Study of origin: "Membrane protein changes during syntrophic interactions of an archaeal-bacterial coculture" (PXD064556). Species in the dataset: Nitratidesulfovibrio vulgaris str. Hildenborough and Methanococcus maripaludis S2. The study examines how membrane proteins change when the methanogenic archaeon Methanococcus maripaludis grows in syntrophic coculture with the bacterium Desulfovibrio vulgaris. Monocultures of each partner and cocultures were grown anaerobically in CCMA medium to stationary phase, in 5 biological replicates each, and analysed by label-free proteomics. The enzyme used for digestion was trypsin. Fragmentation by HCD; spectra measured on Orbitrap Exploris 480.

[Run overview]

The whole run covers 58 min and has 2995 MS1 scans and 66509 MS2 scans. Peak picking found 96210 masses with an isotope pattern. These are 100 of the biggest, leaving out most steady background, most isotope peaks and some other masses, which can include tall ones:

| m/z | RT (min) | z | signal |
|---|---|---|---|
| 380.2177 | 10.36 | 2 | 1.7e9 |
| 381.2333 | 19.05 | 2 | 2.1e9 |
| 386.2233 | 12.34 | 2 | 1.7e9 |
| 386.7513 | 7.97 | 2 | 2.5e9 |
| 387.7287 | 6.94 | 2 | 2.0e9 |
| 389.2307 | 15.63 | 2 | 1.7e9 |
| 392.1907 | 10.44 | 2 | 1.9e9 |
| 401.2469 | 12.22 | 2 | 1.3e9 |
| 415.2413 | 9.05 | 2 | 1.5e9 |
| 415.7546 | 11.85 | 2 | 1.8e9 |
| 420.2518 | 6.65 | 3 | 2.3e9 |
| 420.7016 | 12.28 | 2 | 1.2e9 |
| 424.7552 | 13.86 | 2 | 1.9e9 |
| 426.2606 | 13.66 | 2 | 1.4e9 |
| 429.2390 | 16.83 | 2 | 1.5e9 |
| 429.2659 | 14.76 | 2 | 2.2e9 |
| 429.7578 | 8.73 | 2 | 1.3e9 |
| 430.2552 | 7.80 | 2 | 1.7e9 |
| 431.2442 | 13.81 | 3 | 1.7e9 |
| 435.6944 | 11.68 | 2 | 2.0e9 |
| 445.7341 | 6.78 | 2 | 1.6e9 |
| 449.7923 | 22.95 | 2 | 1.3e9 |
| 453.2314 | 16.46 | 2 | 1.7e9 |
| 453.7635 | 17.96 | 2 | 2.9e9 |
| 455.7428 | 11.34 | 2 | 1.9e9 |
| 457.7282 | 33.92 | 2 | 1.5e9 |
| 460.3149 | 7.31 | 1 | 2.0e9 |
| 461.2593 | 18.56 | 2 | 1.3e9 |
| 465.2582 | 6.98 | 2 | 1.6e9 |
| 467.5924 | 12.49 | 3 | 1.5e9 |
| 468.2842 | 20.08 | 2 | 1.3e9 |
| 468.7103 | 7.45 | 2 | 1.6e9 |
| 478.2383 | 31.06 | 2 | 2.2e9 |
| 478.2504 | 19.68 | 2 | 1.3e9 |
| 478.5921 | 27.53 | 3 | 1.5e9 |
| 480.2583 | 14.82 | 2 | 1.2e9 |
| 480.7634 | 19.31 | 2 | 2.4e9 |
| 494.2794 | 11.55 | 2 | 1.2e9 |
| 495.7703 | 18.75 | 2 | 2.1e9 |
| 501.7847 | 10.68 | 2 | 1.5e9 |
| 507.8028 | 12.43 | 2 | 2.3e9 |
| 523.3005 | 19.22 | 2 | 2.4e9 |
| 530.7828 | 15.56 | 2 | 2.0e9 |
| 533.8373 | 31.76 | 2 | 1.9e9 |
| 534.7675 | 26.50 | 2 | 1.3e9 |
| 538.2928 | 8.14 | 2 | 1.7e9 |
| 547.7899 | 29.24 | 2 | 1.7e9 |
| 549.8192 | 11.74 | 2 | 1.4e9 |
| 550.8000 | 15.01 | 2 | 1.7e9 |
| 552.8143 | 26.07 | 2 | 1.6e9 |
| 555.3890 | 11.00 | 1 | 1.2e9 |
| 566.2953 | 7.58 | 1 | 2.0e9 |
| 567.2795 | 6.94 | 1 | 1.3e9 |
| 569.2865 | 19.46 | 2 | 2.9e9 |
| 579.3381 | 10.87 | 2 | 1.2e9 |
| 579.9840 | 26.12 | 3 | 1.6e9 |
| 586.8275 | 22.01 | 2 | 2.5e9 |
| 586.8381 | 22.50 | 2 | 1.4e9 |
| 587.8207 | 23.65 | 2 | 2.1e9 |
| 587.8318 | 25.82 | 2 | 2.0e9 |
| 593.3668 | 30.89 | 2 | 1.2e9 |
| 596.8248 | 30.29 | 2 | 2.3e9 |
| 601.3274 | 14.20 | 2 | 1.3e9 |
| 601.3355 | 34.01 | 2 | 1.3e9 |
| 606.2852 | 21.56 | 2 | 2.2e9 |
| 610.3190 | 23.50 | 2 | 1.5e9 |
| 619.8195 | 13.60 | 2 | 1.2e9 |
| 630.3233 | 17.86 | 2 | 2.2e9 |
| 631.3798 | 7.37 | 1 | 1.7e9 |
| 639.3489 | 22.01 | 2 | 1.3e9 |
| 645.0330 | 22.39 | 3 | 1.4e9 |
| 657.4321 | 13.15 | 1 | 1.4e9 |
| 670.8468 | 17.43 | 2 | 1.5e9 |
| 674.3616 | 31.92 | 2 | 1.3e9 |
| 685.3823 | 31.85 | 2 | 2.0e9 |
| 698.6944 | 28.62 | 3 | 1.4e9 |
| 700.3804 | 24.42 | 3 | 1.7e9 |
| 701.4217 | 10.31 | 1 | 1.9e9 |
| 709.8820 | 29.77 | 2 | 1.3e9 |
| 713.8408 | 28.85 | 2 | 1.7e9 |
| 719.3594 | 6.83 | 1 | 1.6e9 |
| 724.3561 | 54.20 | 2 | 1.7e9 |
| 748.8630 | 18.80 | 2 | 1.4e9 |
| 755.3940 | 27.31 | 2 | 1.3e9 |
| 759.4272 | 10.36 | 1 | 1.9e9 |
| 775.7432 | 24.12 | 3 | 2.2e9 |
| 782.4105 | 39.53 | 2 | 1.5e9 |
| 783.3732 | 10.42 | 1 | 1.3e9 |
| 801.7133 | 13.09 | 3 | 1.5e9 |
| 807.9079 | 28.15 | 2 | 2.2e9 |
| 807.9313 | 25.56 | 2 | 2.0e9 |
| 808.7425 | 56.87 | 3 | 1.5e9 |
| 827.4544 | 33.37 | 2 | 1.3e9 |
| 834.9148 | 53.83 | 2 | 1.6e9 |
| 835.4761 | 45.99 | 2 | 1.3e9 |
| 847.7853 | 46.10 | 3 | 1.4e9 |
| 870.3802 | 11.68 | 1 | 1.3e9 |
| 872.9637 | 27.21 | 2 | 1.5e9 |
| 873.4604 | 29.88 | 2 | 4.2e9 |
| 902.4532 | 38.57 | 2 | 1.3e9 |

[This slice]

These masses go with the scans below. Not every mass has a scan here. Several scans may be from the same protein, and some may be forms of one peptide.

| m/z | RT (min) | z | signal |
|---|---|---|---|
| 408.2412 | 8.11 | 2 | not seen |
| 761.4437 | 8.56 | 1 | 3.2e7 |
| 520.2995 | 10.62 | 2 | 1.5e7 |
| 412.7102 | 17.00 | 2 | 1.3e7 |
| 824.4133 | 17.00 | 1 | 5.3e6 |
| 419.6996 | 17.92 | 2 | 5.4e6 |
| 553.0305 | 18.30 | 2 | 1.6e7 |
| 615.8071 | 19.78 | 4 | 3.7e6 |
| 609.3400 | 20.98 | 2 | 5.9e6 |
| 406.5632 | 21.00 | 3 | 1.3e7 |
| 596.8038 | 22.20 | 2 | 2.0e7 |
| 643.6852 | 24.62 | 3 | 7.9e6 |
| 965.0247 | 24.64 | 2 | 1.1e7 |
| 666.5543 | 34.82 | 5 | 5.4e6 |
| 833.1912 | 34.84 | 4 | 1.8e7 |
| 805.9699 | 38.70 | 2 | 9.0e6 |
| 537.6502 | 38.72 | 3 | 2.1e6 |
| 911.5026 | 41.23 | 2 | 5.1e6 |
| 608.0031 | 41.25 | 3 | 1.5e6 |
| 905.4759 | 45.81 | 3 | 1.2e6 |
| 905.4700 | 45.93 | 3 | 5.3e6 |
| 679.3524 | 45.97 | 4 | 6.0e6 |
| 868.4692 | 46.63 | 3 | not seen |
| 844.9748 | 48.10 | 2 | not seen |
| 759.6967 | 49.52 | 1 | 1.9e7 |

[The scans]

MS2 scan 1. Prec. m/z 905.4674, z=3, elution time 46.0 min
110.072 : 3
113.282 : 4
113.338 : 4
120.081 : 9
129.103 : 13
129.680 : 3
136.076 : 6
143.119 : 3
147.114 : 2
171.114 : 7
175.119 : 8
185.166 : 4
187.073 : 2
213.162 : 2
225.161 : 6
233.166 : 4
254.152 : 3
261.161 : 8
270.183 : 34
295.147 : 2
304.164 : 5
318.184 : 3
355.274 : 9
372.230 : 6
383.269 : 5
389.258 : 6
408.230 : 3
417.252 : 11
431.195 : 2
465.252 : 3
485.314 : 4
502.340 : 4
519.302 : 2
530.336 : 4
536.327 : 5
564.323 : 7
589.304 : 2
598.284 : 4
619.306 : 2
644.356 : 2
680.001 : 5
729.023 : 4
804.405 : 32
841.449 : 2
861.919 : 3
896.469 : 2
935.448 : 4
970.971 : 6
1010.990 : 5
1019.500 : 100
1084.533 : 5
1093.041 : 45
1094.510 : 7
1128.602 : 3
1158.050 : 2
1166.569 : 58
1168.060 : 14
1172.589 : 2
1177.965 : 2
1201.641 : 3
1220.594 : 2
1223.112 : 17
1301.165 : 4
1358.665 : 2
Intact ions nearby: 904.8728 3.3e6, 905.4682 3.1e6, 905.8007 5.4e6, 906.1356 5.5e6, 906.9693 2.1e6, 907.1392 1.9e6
Candidates:
- LGVIFFPAFDWAISPTHPEREER	0.99
Protein: Histone deacetylase family protein (DVU_2139, Q72A58, Nitratidesulfovibrio vulgaris)
Assigned peaks:
- 175.119: y1
- 304.164: y2
- 589.304: y4
- 619.306: y10++
- 804.405: y13++
- 861.919: y14++
- 935.448: y15++
- 970.971: y16++
- 1019.500: y17++
- 1093.041: y18++
- 1166.569: y19++
- 1223.112: y20++
- 1301.165: y22++
- 171.114: b2
- 270.183: b3
- 383.269: b4
- 530.336: b5
- 1010.990: y17-NH3++
- 1158.050: y19-NH3++
- 143.119: a2
- 355.274: a4
- 502.340: a5
- 185.166: internal VI-CO
- 213.162: internal VI
- 233.166: internal IF-CO
- 261.161: internal IF
- 295.147: internal FF
- 408.230: internal IFF
- 417.252: internal GVIF
- 431.195: internal PAFD
- 110.072: H immonium
- 120.081: F immonium

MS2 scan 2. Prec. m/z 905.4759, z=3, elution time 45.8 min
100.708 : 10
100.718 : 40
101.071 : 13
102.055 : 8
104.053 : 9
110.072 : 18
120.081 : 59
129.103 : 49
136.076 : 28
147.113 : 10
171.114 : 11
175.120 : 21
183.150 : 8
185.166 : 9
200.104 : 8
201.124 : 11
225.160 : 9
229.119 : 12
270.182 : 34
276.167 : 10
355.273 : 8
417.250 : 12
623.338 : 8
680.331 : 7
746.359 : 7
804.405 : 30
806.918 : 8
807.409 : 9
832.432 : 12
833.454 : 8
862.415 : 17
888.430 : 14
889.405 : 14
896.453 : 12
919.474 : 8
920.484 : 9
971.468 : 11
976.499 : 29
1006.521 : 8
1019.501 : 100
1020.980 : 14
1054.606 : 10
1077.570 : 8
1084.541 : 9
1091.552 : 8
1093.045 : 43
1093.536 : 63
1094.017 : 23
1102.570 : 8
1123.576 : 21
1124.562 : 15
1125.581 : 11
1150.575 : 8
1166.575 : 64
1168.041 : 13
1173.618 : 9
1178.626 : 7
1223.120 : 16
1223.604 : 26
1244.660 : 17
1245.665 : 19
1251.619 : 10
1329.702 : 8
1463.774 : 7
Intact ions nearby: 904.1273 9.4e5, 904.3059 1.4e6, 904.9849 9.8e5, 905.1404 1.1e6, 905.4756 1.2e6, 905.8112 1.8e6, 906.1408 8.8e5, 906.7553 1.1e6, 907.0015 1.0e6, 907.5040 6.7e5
Same precursor as scan 1 and at about the same time. Shared peaks include scan 1's b2, b3, y1, y13++, y17++, y18++, y19++ and y20++.
Candidates:
- LGVIFFPAFDWAISPTHPEREER	0.90
Protein: Histone deacetylase family protein (DVU_2139, Q72A58, Nitratidesulfovibrio vulgaris)
Assigned peaks:
- 175.120: y1
- 1150.575: y9
- 804.405: y13++
- 1019.501: y17++
- 1093.045: y18++
- 1166.575: y19++
- 1223.120: y20++
- 171.114: b2
- 270.182: b3
- 1084.541: y18-NH3++
- 417.250: internal GVIF
- 102.055: E immonium
- 110.072: H immonium
- 120.081: F immonium

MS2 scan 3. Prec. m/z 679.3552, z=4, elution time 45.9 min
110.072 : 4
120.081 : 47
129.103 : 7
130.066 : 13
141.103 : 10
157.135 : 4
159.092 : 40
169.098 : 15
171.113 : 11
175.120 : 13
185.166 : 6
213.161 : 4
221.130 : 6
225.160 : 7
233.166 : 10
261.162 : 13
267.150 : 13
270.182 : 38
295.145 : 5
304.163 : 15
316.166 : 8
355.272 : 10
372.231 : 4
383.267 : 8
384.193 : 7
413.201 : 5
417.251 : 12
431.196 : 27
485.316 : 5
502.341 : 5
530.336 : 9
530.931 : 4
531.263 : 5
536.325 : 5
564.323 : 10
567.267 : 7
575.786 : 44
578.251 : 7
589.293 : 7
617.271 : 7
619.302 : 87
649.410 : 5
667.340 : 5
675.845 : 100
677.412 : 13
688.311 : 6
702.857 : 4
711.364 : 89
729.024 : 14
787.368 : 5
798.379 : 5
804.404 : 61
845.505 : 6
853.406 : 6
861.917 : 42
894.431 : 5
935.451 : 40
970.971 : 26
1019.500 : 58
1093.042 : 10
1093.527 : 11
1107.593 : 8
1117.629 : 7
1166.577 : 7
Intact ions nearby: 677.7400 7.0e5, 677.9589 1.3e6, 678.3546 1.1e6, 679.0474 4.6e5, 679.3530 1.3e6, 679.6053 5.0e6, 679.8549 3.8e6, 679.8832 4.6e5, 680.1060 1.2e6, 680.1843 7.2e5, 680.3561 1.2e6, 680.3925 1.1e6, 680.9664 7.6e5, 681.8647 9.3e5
The same neutral mass as scan 1, at another charge and at about the same time. Recurring here: scan 1's y10++, y13++, y14++, y15++, y16++, y17++, y18++ and y19++.
Candidates:
- LGVIFFPAFDWAISPTHPEREER	0.99
Protein: Histone deacetylase family protein (DVU_2139, Q72A58, Nitratidesulfovibrio vulgaris)
Assigned peaks:
- 175.120: y1
- 304.163: y2
- 575.786: y9++
- 384.193: y9+++
- 619.302: y10++
- 413.201: y10+++
- 675.845: y11++
- 711.364: y12++
- 804.404: y13++
- 861.917: y14++
- 935.451: y15++
- 970.971: y16++
- 1019.500: y17++
- 1093.042: y18++
- 729.024: y18+++
- 1166.577: y19++
- 171.113: b2
- 270.182: b3
- 383.267: b4
- 530.336: b5
- 677.412: b6
- 1107.593: b10
- 798.379: y6-NH3
- 567.267: y9-NH3++
- 702.857: y12-NH3++
- 853.406: y14-NH3++
- 355.272: a4
- 502.341: a5
- 649.410: a6
- 141.103: internal PA-CO
- 169.098: internal PA
- 185.166: internal VI-CO
- 213.161: internal VI
- 233.166: internal IF-CO
- 261.162: internal IF
- 267.150: internal FF-CO
- 295.145: internal FF
- 316.166: internal FPA
- 417.251: internal GVIF
- 431.196: internal PAFD
- 617.271: internal PAFDW
- 688.311: internal PAFDWA
- 110.072: H immonium
- 120.081: F immonium
- 159.092: W immonium

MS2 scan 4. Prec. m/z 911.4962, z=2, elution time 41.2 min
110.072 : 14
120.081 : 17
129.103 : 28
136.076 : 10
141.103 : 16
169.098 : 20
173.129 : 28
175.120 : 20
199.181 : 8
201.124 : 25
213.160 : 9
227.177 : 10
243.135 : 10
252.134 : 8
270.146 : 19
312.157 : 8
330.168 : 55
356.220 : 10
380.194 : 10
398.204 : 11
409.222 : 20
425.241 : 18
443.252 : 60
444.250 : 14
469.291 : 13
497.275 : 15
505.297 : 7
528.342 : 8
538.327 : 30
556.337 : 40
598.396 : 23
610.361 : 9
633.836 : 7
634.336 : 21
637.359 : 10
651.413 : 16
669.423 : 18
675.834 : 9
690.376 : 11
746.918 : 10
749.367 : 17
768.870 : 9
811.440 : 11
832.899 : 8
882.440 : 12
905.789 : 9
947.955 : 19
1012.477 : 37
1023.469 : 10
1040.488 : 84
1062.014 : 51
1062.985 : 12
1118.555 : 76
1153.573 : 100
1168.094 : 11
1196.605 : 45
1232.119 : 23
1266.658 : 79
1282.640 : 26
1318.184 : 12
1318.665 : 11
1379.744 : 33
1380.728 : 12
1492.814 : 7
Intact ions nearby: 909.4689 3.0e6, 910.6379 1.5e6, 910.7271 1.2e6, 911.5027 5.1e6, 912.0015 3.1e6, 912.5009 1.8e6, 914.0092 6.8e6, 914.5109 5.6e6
Candidates:
- SIELLLLQYDEAMKR	0.99
Protein: Hpt domain protein/STAS domain protein (DVU_1431, Q72C53, Nitratidesulfovibrio vulgaris)
Assigned peaks:
- 175.120: y1
- 505.297: y4
- 634.336: y5
- 749.367: y6
- 1040.488: y8
- 1153.573: y9
- 1266.658: y10
- 633.836: y10++
- 1379.744: y11
- 690.376: y11++
- 1492.814: y12
- 746.918: y12++
- 811.440: y13++
- 201.124: b2
- 330.168: b3
- 443.252: b4
- 556.337: b5
- 669.423: b6
- 1023.469: y8-NH3
- 312.157: b3-H2O
- 425.241: b4-H2O
- 538.327: b5-H2O
- 651.413: b6-H2O
- 173.129: a2
- 528.342: a5
- 199.181: internal LL-CO
- 227.177: internal LL
- 243.135: internal IE
- 356.220: internal IEL
- 136.076: Y immonium

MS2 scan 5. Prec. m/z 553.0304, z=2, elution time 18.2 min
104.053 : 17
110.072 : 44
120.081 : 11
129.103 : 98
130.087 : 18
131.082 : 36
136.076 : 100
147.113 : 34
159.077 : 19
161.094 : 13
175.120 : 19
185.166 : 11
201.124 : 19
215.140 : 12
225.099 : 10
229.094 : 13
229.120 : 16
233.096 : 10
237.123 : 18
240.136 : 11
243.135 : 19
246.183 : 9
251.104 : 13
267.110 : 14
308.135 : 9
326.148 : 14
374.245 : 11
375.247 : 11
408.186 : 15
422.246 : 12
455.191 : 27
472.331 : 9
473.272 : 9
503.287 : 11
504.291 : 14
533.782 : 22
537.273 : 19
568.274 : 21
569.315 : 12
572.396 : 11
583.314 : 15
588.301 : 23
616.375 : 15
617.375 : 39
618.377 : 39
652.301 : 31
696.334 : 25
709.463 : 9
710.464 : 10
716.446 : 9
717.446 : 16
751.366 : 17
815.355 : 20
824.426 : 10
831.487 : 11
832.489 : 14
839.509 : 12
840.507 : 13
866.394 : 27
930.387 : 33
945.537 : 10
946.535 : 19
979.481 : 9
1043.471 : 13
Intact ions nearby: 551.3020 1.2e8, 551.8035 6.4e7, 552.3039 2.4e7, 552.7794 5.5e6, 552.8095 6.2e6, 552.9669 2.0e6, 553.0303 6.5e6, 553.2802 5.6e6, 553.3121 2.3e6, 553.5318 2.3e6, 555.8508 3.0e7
Candidates: none found
Some peaks fit a peptide that may have been co-isolated: TSHELQKIEVIDYDDM[Oxidation]KK, 4+, precursor 552.78. Ions: y1 147.113, b3 326.148, y3 422.246, b4 455.191, y4 537.273, b5 568.274, y5 652.301, b6 696.334, y6 815.355, b7 824.426, y7 930.387, y8 1043.471

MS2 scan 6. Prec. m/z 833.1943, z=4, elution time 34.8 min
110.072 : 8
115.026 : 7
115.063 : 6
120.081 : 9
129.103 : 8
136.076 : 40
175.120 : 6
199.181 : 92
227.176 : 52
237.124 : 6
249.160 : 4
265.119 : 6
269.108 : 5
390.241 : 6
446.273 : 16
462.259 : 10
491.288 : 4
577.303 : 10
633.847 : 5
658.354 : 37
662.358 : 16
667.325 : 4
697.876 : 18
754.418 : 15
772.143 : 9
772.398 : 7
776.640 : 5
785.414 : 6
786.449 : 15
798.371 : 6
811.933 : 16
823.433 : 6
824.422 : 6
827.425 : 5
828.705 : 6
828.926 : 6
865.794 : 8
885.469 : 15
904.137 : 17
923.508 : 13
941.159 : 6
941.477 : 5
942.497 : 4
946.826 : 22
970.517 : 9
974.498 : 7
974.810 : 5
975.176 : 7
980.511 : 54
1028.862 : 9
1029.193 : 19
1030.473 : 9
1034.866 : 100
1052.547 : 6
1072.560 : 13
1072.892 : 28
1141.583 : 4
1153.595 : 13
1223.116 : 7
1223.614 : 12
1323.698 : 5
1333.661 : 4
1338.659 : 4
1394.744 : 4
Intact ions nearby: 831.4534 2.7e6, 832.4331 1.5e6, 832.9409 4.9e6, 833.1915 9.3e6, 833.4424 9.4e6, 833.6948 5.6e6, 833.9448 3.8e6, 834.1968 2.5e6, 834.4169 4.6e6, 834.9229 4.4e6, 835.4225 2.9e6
Candidates:
- LLYTQDQLREEGLFDIAGITEHKPDVATR via the M+1 peak	0.95
Protein: Histone deacetylase family protein (DVU_2139, Q72A58, Nitratidesulfovibrio vulgaris)
Assigned peaks:
- 175.120: y1
- 446.273: y4
- 658.354: y6
- 786.449: y7
- 923.508: y8
- 462.259: y8++
- 1052.547: y9
- 1153.595: y10
- 577.303: y10++
- 633.847: y11++
- 1323.698: y12
- 662.358: y12++
- 1394.744: y13
- 697.876: y13++
- 754.418: y14++
- 811.933: y15++
- 885.469: y16++
- 970.517: y18++
- 785.414: y21+++
- 865.794: y23+++
- 904.137: y24+++
- 946.826: y25+++
- 980.511: y26+++
- 1034.866: y27+++
- 1072.560: y28+++
- 227.176: b2
- 390.241: b3
- 491.288: b4
- 199.181: a2
- 237.124: internal YT-CO
- 265.119: internal YT
- 110.072: H immonium
- 120.081: F immonium
- 136.076: Y immonium
- 1072.892: y28+++ 13C

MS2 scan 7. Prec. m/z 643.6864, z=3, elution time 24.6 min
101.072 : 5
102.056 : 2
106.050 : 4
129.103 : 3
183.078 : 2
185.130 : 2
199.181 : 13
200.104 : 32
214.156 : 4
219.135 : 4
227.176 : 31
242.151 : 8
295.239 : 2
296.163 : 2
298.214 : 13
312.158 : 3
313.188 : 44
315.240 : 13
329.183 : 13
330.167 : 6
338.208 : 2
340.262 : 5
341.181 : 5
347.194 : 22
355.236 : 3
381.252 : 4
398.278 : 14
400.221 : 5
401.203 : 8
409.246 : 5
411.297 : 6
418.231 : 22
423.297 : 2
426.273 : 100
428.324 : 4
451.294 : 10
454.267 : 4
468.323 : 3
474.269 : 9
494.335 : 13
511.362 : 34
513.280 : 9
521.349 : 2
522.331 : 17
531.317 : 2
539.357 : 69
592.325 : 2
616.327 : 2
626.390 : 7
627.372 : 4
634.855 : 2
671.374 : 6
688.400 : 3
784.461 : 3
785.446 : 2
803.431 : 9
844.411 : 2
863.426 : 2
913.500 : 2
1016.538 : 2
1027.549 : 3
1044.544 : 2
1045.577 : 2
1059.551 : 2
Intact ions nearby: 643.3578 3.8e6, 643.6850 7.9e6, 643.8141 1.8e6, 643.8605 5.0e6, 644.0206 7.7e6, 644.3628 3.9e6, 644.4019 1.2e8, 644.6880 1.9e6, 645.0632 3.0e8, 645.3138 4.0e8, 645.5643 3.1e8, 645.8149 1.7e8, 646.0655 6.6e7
Candidates:
- KQDVTVIENVDTLPTTR	0.90
Protein: Transcription factor S (rpm, Q6LXC3, Methanococcus maripaludis)
Assigned peaks:
- 474.269: y4
- 688.400: y6
- 803.431: y7
- 1016.538: y9
- 671.374: b6
- 784.461: b7
- 913.500: b8
- 1027.549: b9
- 101.072: Q immonium
- 102.056: E immonium

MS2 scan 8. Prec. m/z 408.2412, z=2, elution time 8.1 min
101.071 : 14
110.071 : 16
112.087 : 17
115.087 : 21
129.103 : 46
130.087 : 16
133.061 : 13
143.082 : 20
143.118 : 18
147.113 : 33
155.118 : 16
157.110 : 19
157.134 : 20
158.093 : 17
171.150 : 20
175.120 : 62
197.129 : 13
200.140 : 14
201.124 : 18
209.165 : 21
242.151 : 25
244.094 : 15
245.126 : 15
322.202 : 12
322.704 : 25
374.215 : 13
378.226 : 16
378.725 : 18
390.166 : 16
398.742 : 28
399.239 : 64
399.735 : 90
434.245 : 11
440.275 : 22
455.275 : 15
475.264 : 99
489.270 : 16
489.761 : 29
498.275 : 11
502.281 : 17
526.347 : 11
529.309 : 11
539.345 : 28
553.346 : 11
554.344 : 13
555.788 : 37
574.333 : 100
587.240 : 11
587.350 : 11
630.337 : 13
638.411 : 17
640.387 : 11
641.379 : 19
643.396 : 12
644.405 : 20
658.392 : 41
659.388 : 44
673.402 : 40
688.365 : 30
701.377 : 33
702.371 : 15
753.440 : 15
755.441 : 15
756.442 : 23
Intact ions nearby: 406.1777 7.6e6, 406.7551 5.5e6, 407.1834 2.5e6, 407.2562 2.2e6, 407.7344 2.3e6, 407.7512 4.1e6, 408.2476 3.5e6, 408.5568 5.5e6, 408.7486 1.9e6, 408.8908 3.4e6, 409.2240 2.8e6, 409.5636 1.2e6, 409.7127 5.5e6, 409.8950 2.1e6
Candidates:
- AAVVTAQR	0.99
Protein: Hpt domain protein/STAS domain protein (DVU_1431, Q72C53, Nitratidesulfovibrio vulgaris)
Assigned peaks:
- 175.120: y1
- 374.215: y3
- 475.264: y4
- 574.333: y5
- 673.402: y6
- 143.082: b2
- 242.151: b3
- 157.110: y1-H2O
- 158.093: y1-NH3
- 115.087: a2
- 399.239: precursor-H2O++
- 101.071: Q immonium
- 112.087: R-NH3 immonium
Further peaks fit a co-eluting peptide: IDQNDVVHRK, 3+, precursor 408.56. Ions: y1 147.113, y3 440.275, y4 539.345, y5 638.411, y6 753.440

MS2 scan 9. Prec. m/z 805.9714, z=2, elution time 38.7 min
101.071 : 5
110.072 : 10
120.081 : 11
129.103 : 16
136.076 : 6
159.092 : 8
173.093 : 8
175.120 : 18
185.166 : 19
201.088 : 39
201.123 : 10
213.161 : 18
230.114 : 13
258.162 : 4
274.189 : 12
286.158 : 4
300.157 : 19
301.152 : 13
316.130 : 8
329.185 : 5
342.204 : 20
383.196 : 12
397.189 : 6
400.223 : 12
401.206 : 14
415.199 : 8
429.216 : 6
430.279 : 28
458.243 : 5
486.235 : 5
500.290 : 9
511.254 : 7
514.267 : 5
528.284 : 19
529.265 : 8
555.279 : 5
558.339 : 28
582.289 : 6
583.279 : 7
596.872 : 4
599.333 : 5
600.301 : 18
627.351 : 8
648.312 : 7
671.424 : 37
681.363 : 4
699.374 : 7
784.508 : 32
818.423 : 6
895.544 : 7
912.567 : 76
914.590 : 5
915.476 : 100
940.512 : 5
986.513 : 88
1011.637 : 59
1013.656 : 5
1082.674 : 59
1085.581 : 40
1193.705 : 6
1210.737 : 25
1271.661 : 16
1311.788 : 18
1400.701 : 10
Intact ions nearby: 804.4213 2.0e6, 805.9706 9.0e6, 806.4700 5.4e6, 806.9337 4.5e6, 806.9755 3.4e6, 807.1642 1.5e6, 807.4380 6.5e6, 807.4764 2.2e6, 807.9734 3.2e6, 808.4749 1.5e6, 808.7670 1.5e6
Candidates:
- AEVTQAVQLLQGVVR	0.99
Protein: Hpt domain protein/STAS domain protein (DVU_1431, Q72C53, Nitratidesulfovibrio vulgaris)
Assigned peaks:
- 175.120: y1
- 274.189: y2
- 430.279: y4
- 558.339: y5
- 671.424: y6
- 784.508: y7
- 912.567: y8
- 1011.637: y9
- 1082.674: y10
- 1210.737: y11
- 1311.788: y12
- 201.088: b2
- 300.157: b3
- 401.206: b4
- 529.265: b5
- 600.301: b6
- 699.374: b7
- 940.512: b9
- 895.544: y8-NH3
- 1193.705: y11-NH3
- 383.196: b4-H2O
- 511.254: b5-H2O
- 582.289: b6-H2O
- 583.279: b6-NH3
- 681.363: b7-H2O
- 173.093: a2
- 201.123: internal VT
- 230.114: internal TQ
- 301.152: internal TQA
- 329.185: internal VTQ
- 400.223: internal VTQA
- 101.071: Q immonium
Further peaks fit a co-eluting peptide: VIEWVAPAVAEAAMR, 2+, precursor 806.93. Ions: b2 213.161, b3 342.204, b4 528.284, b5 627.351, y8 818.423, y9 915.476, y10 986.513, y11 1085.581, y12 1271.661, y13 1400.701

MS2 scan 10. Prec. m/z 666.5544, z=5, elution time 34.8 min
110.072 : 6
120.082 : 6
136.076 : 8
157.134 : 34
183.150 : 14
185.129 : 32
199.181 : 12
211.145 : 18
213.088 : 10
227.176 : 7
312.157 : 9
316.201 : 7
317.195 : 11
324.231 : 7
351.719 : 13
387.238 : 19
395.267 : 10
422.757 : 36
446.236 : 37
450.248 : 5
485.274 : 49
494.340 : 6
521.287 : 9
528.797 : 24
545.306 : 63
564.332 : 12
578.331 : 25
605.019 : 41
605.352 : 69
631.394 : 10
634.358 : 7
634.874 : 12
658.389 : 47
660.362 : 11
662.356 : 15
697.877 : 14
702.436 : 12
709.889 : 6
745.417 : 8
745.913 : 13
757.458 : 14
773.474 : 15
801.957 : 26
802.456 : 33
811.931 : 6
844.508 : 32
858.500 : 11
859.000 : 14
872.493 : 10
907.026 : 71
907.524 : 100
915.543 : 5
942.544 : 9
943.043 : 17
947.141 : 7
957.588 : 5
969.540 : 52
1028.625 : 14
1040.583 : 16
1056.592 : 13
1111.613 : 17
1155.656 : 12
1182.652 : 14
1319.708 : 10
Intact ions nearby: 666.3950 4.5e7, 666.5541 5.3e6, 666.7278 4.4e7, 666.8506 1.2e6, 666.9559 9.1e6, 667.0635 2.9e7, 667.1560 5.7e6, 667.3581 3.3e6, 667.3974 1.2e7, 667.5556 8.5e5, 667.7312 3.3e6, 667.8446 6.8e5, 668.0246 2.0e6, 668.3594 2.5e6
Candidates:
- LLYTQDQLREEGLFDIAGITEHKPDVATR	0.60
Protein: Histone deacetylase family protein (DVU_2139, Q72A58, Nitratidesulfovibrio vulgaris), if the peptide is right
Assigned peaks:
- 662.356: y12++
- 697.877: y13++
- 811.931: y15++
- 227.176: b2
- 745.417: y14-H2O++
- 745.913: y14-NH3++
- 199.181: a2
- 110.072: H immonium
- 120.082: F immonium
- 136.076: Y immonium
Further peaks fit a co-eluting peptide: IAPLLAVHAAAPDVLVEAAR, 3+, precursor 666.39. Ions: b2 185.129, y3 317.195, b4 395.267, y4 446.236, y5 545.306, y6 658.389, y7 757.458, b10 957.588, y9 969.540, b11 1028.625, y11 1111.613, y12 1182.652, y13 1319.708

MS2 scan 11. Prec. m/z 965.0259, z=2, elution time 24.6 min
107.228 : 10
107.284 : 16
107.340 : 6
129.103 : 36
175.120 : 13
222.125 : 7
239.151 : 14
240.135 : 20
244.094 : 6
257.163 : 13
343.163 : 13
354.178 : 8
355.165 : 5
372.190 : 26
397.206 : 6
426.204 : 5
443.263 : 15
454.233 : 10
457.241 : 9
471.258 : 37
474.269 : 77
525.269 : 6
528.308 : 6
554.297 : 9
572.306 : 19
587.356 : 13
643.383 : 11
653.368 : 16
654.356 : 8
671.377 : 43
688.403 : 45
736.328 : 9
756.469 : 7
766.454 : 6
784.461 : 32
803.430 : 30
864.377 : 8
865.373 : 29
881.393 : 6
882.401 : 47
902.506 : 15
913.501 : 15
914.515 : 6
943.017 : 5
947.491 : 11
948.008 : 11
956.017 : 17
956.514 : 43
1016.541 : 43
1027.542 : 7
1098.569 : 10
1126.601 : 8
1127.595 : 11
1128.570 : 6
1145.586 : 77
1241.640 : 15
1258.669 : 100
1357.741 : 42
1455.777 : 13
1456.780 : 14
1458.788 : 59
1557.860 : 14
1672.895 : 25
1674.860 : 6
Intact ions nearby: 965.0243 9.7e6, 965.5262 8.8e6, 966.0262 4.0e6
Same neutral mass as scan 7, at another charge and at about the same time. Recurring here: scan 7's b6, b7, b8, b9, y4, y6, y7 and y9.
Candidates:
- KQDVTVIENVDTLPTTR	0.99
Protein: Transcription factor S (rpm, Q6LXC3, Methanococcus maripaludis)
Assigned peaks:
- 175.120: y1
- 474.269: y4
- 587.356: y5
- 688.403: y6
- 803.430: y7
- 902.506: y8
- 1016.541: y9
- 1145.586: y10
- 1258.669: y11
- 1357.741: y12
- 1458.788: y13
- 1557.860: y14
- 1672.895: y15
- 257.163: b2
- 372.190: b3
- 471.258: b4
- 572.306: b5
- 671.377: b6
- 784.461: b7
- 913.501: b8
- 1027.542: b9
- 1241.640: b11
- 1455.777: b13
- 457.241: y4-NH3
- 239.151: b2-H2O
- 240.135: b2-NH3
- 354.178: b3-H2O
- 355.165: b3-NH3
- 454.233: b4-NH3
- 554.297: b5-H2O
- 653.368: b6-H2O
- 654.356: b6-NH3
- 766.454: b7-H2O
- 443.263: a4
- 643.383: a6
- 756.469: a7
- 956.017: precursor-H2O++
- 956.514: precursor-NH3++
- 244.094: internal QD
- 343.163: internal QDV
- 1456.780: b13 13C

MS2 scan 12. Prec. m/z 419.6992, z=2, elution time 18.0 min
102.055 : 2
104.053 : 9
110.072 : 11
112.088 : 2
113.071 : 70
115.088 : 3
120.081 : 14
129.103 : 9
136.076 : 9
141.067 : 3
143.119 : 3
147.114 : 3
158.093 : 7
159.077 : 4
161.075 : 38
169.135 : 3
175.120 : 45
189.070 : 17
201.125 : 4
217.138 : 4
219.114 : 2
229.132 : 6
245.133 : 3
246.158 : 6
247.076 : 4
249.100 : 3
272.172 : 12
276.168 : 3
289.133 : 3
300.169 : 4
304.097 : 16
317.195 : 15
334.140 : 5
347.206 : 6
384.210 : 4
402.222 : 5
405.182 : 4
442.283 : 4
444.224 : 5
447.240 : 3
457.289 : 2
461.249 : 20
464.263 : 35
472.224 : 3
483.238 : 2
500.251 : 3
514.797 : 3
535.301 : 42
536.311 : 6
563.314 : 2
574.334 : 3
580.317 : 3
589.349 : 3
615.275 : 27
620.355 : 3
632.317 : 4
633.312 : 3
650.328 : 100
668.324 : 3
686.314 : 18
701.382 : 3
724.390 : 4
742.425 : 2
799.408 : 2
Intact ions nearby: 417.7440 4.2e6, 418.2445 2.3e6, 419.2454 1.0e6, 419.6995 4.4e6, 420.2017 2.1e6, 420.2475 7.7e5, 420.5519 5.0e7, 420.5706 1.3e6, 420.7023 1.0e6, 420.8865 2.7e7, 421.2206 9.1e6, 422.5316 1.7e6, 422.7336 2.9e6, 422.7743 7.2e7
Candidates:
- GMDAFAAR	0.99
Protein: Hpt domain protein/STAS domain protein (DVU_1431, Q72C53, Nitratidesulfovibrio vulgaris)
Assigned peaks:
- 175.120: y1
- 246.158: y2
- 317.195: y3
- 464.263: y4
- 535.301: y5
- 650.328: y6
- 189.070: b2
- 304.097: b3
- 158.093: y1-NH3
- 229.132: y2-NH3
- 300.169: y3-NH3
- 447.240: y4-NH3
- 632.317: y6-H2O
- 161.075: a2
- 219.114: internal AF
- 247.076: internal MD
- 334.140: internal DAF
- 104.053: M immonium
- 112.088: R-NH3 immonium
- 120.081: F immonium
Further peaks fit a co-eluting peptide: DRVEDALNATR, 3+, precursor 420.55. Ions: y2 276.168, y3 347.206, y4 461.249, b4 500.251, y5 574.334, b5 615.275, b6 686.314

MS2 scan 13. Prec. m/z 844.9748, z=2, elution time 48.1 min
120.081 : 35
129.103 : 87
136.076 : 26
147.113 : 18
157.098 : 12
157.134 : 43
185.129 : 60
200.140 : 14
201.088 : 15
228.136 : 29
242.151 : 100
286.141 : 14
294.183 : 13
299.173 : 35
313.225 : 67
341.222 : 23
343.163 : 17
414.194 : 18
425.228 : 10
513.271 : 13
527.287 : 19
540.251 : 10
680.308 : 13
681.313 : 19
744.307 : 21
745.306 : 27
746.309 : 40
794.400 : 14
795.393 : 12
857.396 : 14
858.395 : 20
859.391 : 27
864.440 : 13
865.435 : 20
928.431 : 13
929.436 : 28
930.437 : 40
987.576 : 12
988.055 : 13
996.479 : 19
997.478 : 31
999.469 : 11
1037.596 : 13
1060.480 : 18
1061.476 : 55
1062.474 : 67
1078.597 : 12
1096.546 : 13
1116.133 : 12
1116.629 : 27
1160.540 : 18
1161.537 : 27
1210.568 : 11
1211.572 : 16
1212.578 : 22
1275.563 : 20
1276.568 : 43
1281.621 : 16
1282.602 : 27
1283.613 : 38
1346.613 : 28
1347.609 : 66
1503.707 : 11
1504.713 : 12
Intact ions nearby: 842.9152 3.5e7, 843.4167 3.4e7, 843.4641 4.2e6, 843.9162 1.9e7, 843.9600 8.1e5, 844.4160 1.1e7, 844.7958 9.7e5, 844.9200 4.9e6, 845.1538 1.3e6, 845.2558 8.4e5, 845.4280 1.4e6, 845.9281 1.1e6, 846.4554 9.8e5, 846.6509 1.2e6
Candidates: no peptide assigned

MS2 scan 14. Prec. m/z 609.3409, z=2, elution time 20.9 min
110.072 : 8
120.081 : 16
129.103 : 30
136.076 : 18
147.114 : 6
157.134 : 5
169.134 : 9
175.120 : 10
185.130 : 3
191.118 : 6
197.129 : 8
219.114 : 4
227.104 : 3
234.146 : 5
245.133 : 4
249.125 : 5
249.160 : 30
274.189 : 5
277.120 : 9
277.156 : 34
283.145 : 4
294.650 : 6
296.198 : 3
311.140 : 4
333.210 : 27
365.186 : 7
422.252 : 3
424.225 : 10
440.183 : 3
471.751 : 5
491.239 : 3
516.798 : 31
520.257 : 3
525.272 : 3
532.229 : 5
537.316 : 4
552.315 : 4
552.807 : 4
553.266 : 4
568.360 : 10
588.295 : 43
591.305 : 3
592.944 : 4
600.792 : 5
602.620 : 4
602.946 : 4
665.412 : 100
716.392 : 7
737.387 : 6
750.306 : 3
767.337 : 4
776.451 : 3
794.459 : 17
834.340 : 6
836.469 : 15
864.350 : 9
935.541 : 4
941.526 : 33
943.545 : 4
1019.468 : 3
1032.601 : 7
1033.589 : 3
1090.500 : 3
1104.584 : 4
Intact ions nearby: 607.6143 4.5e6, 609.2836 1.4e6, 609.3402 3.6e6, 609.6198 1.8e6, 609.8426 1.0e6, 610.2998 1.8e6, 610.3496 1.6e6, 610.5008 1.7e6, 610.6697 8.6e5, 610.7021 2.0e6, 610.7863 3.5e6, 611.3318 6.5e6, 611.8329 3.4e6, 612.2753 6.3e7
Candidates:
- LYFEPPARPK	0.99
Protein: Histone deacetylase family protein (DVU_2139, Q72A58, Nitratidesulfovibrio vulgaris)
Assigned peaks:
- 147.114: y1
- 568.360: y5
- 665.412: y6
- 333.210: y6++
- 794.459: y7
- 941.526: y8
- 1104.584: y9
- 277.156: b2
- 424.225: b3
- 553.266: b4
- 129.103: y1-H2O
- 776.451: y7-H2O
- 249.160: a2
- 525.272: a4
- 227.104: internal EP
- 249.125: internal FE-CO
- 277.120: internal FE
- 283.145: internal YF-CO
- 311.140: internal YF
- 422.252: internal PPAR
- 440.183: internal YFE
- 120.081: F immonium
- 136.076: Y immonium

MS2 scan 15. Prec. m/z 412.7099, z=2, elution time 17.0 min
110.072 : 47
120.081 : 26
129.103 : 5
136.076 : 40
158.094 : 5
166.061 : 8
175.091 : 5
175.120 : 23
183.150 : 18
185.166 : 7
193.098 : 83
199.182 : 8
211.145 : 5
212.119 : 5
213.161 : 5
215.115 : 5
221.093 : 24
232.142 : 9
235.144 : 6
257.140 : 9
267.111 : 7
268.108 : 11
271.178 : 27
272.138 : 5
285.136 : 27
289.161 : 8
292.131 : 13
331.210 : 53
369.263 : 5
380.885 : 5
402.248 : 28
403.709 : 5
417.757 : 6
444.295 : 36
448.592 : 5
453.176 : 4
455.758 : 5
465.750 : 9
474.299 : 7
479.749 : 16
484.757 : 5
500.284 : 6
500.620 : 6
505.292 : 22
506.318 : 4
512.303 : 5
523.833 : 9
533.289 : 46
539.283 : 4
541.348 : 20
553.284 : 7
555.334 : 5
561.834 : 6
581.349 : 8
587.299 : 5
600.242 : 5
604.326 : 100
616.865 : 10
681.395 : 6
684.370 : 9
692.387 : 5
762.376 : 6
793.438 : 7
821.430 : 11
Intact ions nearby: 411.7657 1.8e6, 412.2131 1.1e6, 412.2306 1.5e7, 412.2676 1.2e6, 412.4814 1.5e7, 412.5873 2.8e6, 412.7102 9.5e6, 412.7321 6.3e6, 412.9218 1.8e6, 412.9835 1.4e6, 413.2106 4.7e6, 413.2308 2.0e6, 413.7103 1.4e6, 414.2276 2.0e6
Candidates:
- GYAMLNR	0.99
Protein: Histone deacetylase family protein (DVU_2139, Q72A58, Nitratidesulfovibrio vulgaris)
Assigned peaks:
- 175.120: y1
- 289.161: y2
- 402.248: y3
- 533.289: y4
- 604.326: y5
- 221.093: b2
- 292.131: b3
- 158.094: y1-NH3
- 272.138: y2-NH3
- 587.299: y5-NH3
- 193.098: a2
- 136.076: Y immonium
Further peaks fit a co-eluting peptide: FHEADVIRHPLVGR, 4+, precursor 412.23. Ions: y2 232.142, b2 285.136, y3 331.210, y4 444.295, y5 541.348, b5 600.242

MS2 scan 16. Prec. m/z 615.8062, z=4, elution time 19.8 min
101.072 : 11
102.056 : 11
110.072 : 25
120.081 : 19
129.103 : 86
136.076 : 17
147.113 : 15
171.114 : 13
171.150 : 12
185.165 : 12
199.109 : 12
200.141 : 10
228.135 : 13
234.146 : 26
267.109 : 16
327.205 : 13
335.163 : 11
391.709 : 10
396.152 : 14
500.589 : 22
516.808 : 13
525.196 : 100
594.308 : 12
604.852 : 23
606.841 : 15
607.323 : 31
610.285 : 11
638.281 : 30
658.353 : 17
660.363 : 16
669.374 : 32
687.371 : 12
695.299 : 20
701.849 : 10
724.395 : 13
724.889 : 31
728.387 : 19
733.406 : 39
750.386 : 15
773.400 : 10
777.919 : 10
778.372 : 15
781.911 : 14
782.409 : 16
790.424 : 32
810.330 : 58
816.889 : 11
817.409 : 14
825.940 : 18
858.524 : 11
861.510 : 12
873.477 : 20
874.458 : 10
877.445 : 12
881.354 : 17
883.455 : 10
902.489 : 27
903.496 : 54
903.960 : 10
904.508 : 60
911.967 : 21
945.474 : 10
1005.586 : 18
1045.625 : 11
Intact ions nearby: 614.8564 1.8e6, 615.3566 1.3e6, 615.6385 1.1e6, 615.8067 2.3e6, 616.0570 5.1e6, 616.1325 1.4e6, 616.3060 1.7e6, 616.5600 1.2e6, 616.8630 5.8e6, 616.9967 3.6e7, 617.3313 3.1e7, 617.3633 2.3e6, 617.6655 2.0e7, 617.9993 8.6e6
Candidates:
- HEEELGDANQEYALKEKIESK	0.99
Protein: Transcription factor S (rpm, Q6LXC3, Methanococcus maripaludis)
Assigned peaks:
- 147.113: y1
- 234.146: y2
- 733.406: y6
- 861.510: y7
- 1045.625: y9
- 604.852: y10++
- 669.374: y11++
- 790.424: y13++
- 825.940: y14++
- 883.455: y15++
- 911.967: y16++
- 267.109: b2
- 396.152: b3
- 525.196: b4
- 638.281: b5
- 695.299: b6
- 810.330: b7
- 129.103: y1-H2O
- 660.363: y11-H2O++
- 724.395: y12-H2O++
- 724.889: y12-NH3++
- 781.911: y13-NH3++
- 874.458: y15-H2O++
- 610.285: a5
- 171.114: internal LG
- 101.072: Q immonium
- 102.056: E immonium
- 110.072: H immonium
- 136.076: Y immonium
- 782.409: y13-NH3++ 13C

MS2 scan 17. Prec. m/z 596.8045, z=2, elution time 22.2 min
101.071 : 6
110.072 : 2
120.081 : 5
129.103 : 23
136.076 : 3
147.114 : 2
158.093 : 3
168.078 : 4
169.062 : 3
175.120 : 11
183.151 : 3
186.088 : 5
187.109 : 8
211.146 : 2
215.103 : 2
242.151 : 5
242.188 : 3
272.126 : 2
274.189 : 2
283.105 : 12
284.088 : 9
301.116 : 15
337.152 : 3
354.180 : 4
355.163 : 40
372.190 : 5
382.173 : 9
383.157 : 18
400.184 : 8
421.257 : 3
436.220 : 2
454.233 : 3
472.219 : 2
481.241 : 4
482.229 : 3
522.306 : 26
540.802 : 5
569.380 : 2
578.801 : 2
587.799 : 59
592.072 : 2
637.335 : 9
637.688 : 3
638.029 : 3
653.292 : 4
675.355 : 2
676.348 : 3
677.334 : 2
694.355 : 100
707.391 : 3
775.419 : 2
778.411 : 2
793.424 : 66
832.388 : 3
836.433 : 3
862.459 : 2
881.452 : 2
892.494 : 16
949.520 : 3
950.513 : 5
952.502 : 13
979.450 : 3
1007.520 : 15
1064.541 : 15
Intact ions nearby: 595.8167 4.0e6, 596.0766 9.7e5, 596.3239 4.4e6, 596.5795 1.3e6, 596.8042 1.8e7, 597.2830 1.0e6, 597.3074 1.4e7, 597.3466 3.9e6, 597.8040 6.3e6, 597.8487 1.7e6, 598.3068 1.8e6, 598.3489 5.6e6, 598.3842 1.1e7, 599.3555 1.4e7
Candidates:
- QGDVVGDTFVR	0.99
Protein: Histone deacetylase family protein (DVU_2139, Q72A58, Nitratidesulfovibrio vulgaris)
Assigned peaks:
- 175.120: y1
- 274.189: y2
- 421.257: y3
- 522.306: y4
- 637.335: y5
- 694.355: y6
- 793.424: y7
- 892.494: y8
- 1007.520: y9
- 1064.541: y10
- 186.088: b2
- 301.116: b3
- 400.184: b4
- 676.348: y6-H2O
- 677.334: y6-NH3
- 775.419: y7-H2O
- 168.078: b2-H2O
- 169.062: b2-NH3
- 283.105: b3-H2O
- 284.088: b3-NH3
- 382.173: b4-H2O
- 383.157: b4-NH3
- 481.241: b5-H2O
- 482.229: b5-NH3
- 653.292: b7-H2O
- 101.071: a1
- 158.093: a2
- 372.190: a4
- 587.799: precursor-H2O++
- 187.109: internal DV-CO
- 215.103: internal DV
- 272.126: internal GDV
- 120.081: F immonium

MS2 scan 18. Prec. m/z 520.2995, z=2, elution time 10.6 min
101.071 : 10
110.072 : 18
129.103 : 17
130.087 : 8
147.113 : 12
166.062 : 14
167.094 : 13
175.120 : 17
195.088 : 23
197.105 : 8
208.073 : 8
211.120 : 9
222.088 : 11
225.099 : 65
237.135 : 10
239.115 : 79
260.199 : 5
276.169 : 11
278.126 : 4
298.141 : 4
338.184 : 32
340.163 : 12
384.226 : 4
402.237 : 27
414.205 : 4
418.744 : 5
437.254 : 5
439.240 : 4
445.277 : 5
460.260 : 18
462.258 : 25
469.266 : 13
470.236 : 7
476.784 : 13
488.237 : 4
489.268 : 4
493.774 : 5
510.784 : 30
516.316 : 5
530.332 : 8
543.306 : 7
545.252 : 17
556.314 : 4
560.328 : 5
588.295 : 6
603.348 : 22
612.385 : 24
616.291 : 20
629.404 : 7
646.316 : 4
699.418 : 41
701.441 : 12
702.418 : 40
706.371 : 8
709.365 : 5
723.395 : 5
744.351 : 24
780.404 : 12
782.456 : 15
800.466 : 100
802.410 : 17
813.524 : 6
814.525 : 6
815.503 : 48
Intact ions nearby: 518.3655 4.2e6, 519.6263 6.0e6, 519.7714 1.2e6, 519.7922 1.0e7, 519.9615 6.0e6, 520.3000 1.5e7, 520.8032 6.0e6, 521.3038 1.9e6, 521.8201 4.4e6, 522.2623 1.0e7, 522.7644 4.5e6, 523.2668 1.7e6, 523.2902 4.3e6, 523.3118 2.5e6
Candidates:
- SHLVSAGGAIK	0.99
Protein: Histone deacetylase family protein (DVU_2139, Q72A58, Nitratidesulfovibrio vulgaris)
Assigned peaks:
- 147.113: y1
- 260.199: y2
- 445.277: y5
- 516.316: y6
- 603.348: y7
- 702.418: y8
- 815.503: y9
- 476.784: y10++
- 225.099: b2
- 338.184: b3
- 437.254: b4
- 709.365: b8
- 780.404: b9
- 129.103: y1-H2O
- 130.087: y1-NH3
- 197.105: a2
- 110.072: H immonium
Further peaks fit a co-eluting peptide: RMAEGAQLAVKPSAK, 3+, precursor 519.63. Ions: y4 402.237, y5 530.332, b5 545.252, b6 616.291, y6 629.404, b7 744.351, y8 813.524

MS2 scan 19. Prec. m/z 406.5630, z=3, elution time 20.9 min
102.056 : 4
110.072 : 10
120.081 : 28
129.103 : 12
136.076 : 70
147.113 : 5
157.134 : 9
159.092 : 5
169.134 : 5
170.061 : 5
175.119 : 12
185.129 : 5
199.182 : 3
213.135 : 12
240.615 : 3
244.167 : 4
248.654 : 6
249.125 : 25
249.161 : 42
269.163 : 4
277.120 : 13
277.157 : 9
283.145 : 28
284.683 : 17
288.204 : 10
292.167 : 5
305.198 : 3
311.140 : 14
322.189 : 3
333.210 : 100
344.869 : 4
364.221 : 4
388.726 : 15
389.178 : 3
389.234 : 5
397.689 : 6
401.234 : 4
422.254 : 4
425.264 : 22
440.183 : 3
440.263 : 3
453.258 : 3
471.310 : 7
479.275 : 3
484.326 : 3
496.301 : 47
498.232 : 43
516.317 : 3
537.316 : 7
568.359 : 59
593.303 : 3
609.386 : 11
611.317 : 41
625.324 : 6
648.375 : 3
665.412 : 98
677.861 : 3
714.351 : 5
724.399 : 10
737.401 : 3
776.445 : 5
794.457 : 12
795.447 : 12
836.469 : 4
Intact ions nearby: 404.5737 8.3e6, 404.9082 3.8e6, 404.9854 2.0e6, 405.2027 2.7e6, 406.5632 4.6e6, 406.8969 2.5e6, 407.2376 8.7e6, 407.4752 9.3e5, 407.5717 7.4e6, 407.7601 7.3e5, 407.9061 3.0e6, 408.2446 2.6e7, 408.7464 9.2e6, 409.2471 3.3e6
Same neutral mass as scan 14, at another charge and at about the same time. Recurring here: scan 14's b2, y1, y5, y6, y6++ and y7.
Candidates:
- LYFEPPARPK	0.99
Protein: Histone deacetylase family protein (DVU_2139, Q72A58, Nitratidesulfovibrio vulgaris)
Assigned peaks:
- 147.113: y1
- 244.167: y2
- 471.310: y4
- 568.359: y5
- 284.683: y5++
- 665.412: y6
- 333.210: y6++
- 794.457: y7
- 277.157: b2
- 129.103: y1-H2O
- 776.445: y7-H2O
- 388.726: y7-H2O++
- 249.161: a2
- 249.125: internal FE-CO
- 277.120: internal FE
- 283.145: internal YF-CO
- 311.140: internal YF
- 422.254: internal PPAR
- 440.183: internal YFE
- 102.056: E immonium
- 120.081: F immonium
- 136.076: Y immonium
Further peaks fit a co-eluting peptide: ERPDLLAHLR, 3+, precursor 407.24. Ions: y1 175.119, y2 288.204, y3 425.264, y4 496.301, b4 498.232, y5 609.386, b5 611.317, b6 724.399

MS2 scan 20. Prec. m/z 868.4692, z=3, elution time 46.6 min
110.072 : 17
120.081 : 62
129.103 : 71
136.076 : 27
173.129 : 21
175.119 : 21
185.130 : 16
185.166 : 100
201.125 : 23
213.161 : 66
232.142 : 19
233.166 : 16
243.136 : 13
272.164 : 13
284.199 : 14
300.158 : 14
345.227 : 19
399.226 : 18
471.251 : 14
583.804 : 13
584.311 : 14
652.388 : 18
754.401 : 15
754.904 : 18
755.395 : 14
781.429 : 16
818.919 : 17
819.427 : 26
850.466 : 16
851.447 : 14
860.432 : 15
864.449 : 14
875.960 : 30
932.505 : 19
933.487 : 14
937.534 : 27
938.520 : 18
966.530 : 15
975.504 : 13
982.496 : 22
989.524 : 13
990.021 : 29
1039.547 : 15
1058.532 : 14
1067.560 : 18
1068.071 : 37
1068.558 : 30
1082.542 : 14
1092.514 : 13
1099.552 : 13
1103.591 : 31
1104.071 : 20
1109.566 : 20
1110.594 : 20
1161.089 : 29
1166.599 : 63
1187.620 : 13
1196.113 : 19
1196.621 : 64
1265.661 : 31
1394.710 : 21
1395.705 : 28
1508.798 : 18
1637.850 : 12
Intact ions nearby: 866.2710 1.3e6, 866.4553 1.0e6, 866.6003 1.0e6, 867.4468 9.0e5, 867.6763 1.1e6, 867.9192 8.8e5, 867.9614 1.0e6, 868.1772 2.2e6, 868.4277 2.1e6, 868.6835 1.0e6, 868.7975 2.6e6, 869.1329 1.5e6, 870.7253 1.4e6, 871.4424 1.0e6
Candidates:
- VLADAGVDLLELEVGGDGVEHAVLGR	0.99
Protein: Hpt domain protein/STAS domain protein (DVU_1431, Q72C53, Nitratidesulfovibrio vulgaris)
Assigned peaks:
- 175.119: y1
- 232.142: y2
- 345.227: y3
- 652.388: y6
- 781.429: y7
- 937.534: y9
- 1109.566: y11
- 1166.599: y12
- 583.804: y12++
- 1265.661: y13
- 1394.710: y14
- 754.401: y15++
- 818.919: y16++
- 989.524: y19++
- 1067.560: y21++
- 1196.113: y24++
- 213.161: b2
- 284.199: b3
- 399.226: b4
- 1187.620: y24-NH3++
- 185.166: a2
- 300.158: internal LAD
- 471.251: internal DLLE
- 110.072: H immonium
- 584.311: y12++ 13C
- 754.904: y15++ 13C
- 819.427: y16++ 13C
- 990.021: y19++ 13C
- 1395.705: y14 13C

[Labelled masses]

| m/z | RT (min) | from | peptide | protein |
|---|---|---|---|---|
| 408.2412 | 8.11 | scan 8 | AAVVTAQR | Hpt domain protein/STAS domain protein (Q72C53) |
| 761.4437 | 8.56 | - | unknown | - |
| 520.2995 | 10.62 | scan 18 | SHLVSAGGAIK | Histone deacetylase family protein (Q72A58) |
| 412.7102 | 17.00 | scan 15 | GYAMLNR | Histone deacetylase family protein (Q72A58) |
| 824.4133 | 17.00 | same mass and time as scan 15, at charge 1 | GYAMLNR | Histone deacetylase family protein (Q72A58) |
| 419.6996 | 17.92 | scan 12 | GMDAFAAR | Hpt domain protein/STAS domain protein (Q72C53) |
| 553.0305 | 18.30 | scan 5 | unknown | - |
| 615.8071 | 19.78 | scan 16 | HEEELGDANQEYALKEKIESK | rpm |
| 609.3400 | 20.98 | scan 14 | LYFEPPARPK | Histone deacetylase family protein (Q72A58) |
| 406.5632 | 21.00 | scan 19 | LYFEPPARPK | Histone deacetylase family protein (Q72A58) |
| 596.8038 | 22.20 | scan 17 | QGDVVGDTFVR | Histone deacetylase family protein (Q72A58) |
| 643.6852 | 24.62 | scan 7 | KQDVTVIENVDTLPTTR | rpm |
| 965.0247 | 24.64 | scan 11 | KQDVTVIENVDTLPTTR | rpm |
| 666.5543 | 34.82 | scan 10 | LLYTQDQLREEGLFDIAGITEHKPDVATR (uncertain) | Histone deacetylase family protein (Q72A58), if the peptide is right |
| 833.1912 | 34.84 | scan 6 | LLYTQDQLREEGLFDIAGITEHKPDVATR via the M+1 peak | Histone deacetylase family protein (Q72A58) |
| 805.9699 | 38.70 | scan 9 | AEVTQAVQLLQGVVR | Hpt domain protein/STAS domain protein (Q72C53) |
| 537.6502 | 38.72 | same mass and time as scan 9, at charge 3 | AEVTQAVQLLQGVVR | Hpt domain protein/STAS domain protein (Q72C53) |
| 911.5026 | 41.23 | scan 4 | SIELLLLQYDEAMKR | Hpt domain protein/STAS domain protein (Q72C53) |
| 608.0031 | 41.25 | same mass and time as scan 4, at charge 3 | SIELLLLQYDEAMKR | Hpt domain protein/STAS domain protein (Q72C53) |
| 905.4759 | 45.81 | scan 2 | LGVIFFPAFDWAISPTHPEREER | Histone deacetylase family protein (Q72A58) |
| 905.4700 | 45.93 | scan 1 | LGVIFFPAFDWAISPTHPEREER | Histone deacetylase family protein (Q72A58) |
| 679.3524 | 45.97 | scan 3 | LGVIFFPAFDWAISPTHPEREER | Histone deacetylase family protein (Q72A58) |
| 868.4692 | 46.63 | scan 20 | VLADAGVDLLELEVGGDGVEHAVLGR | Hpt domain protein/STAS domain protein (Q72C53) |
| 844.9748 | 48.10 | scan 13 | unknown | - |
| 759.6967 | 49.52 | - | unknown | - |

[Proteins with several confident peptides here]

- Scans 1, 2, 3, 6, 14, 15, 17, 18 and 19: 6 peptides of Histone deacetylase family protein (DVU_2139, Q72A58, Nitratidesulfovibrio vulgaris). These scans cover residues 8-59, 79-89, 256-262 and 330-350 of its 439 residues. Scan 10 may belong here too.
- Scans 4, 8, 9, 12 and 20: 5 peptides of Hpt domain protein/STAS domain protein (DVU_1431, Q72C53, Nitratidesulfovibrio vulgaris). These scans cover residues 21-46, 98-105, 122-136, 285-299 and 682-689 of its 731 residues.
- Scans 7, 11 and 16: 2 peptides of Transcription factor S (rpm, Q6LXC3, Methanococcus maripaludis). These scans cover residues 26-63 of its 105 residues.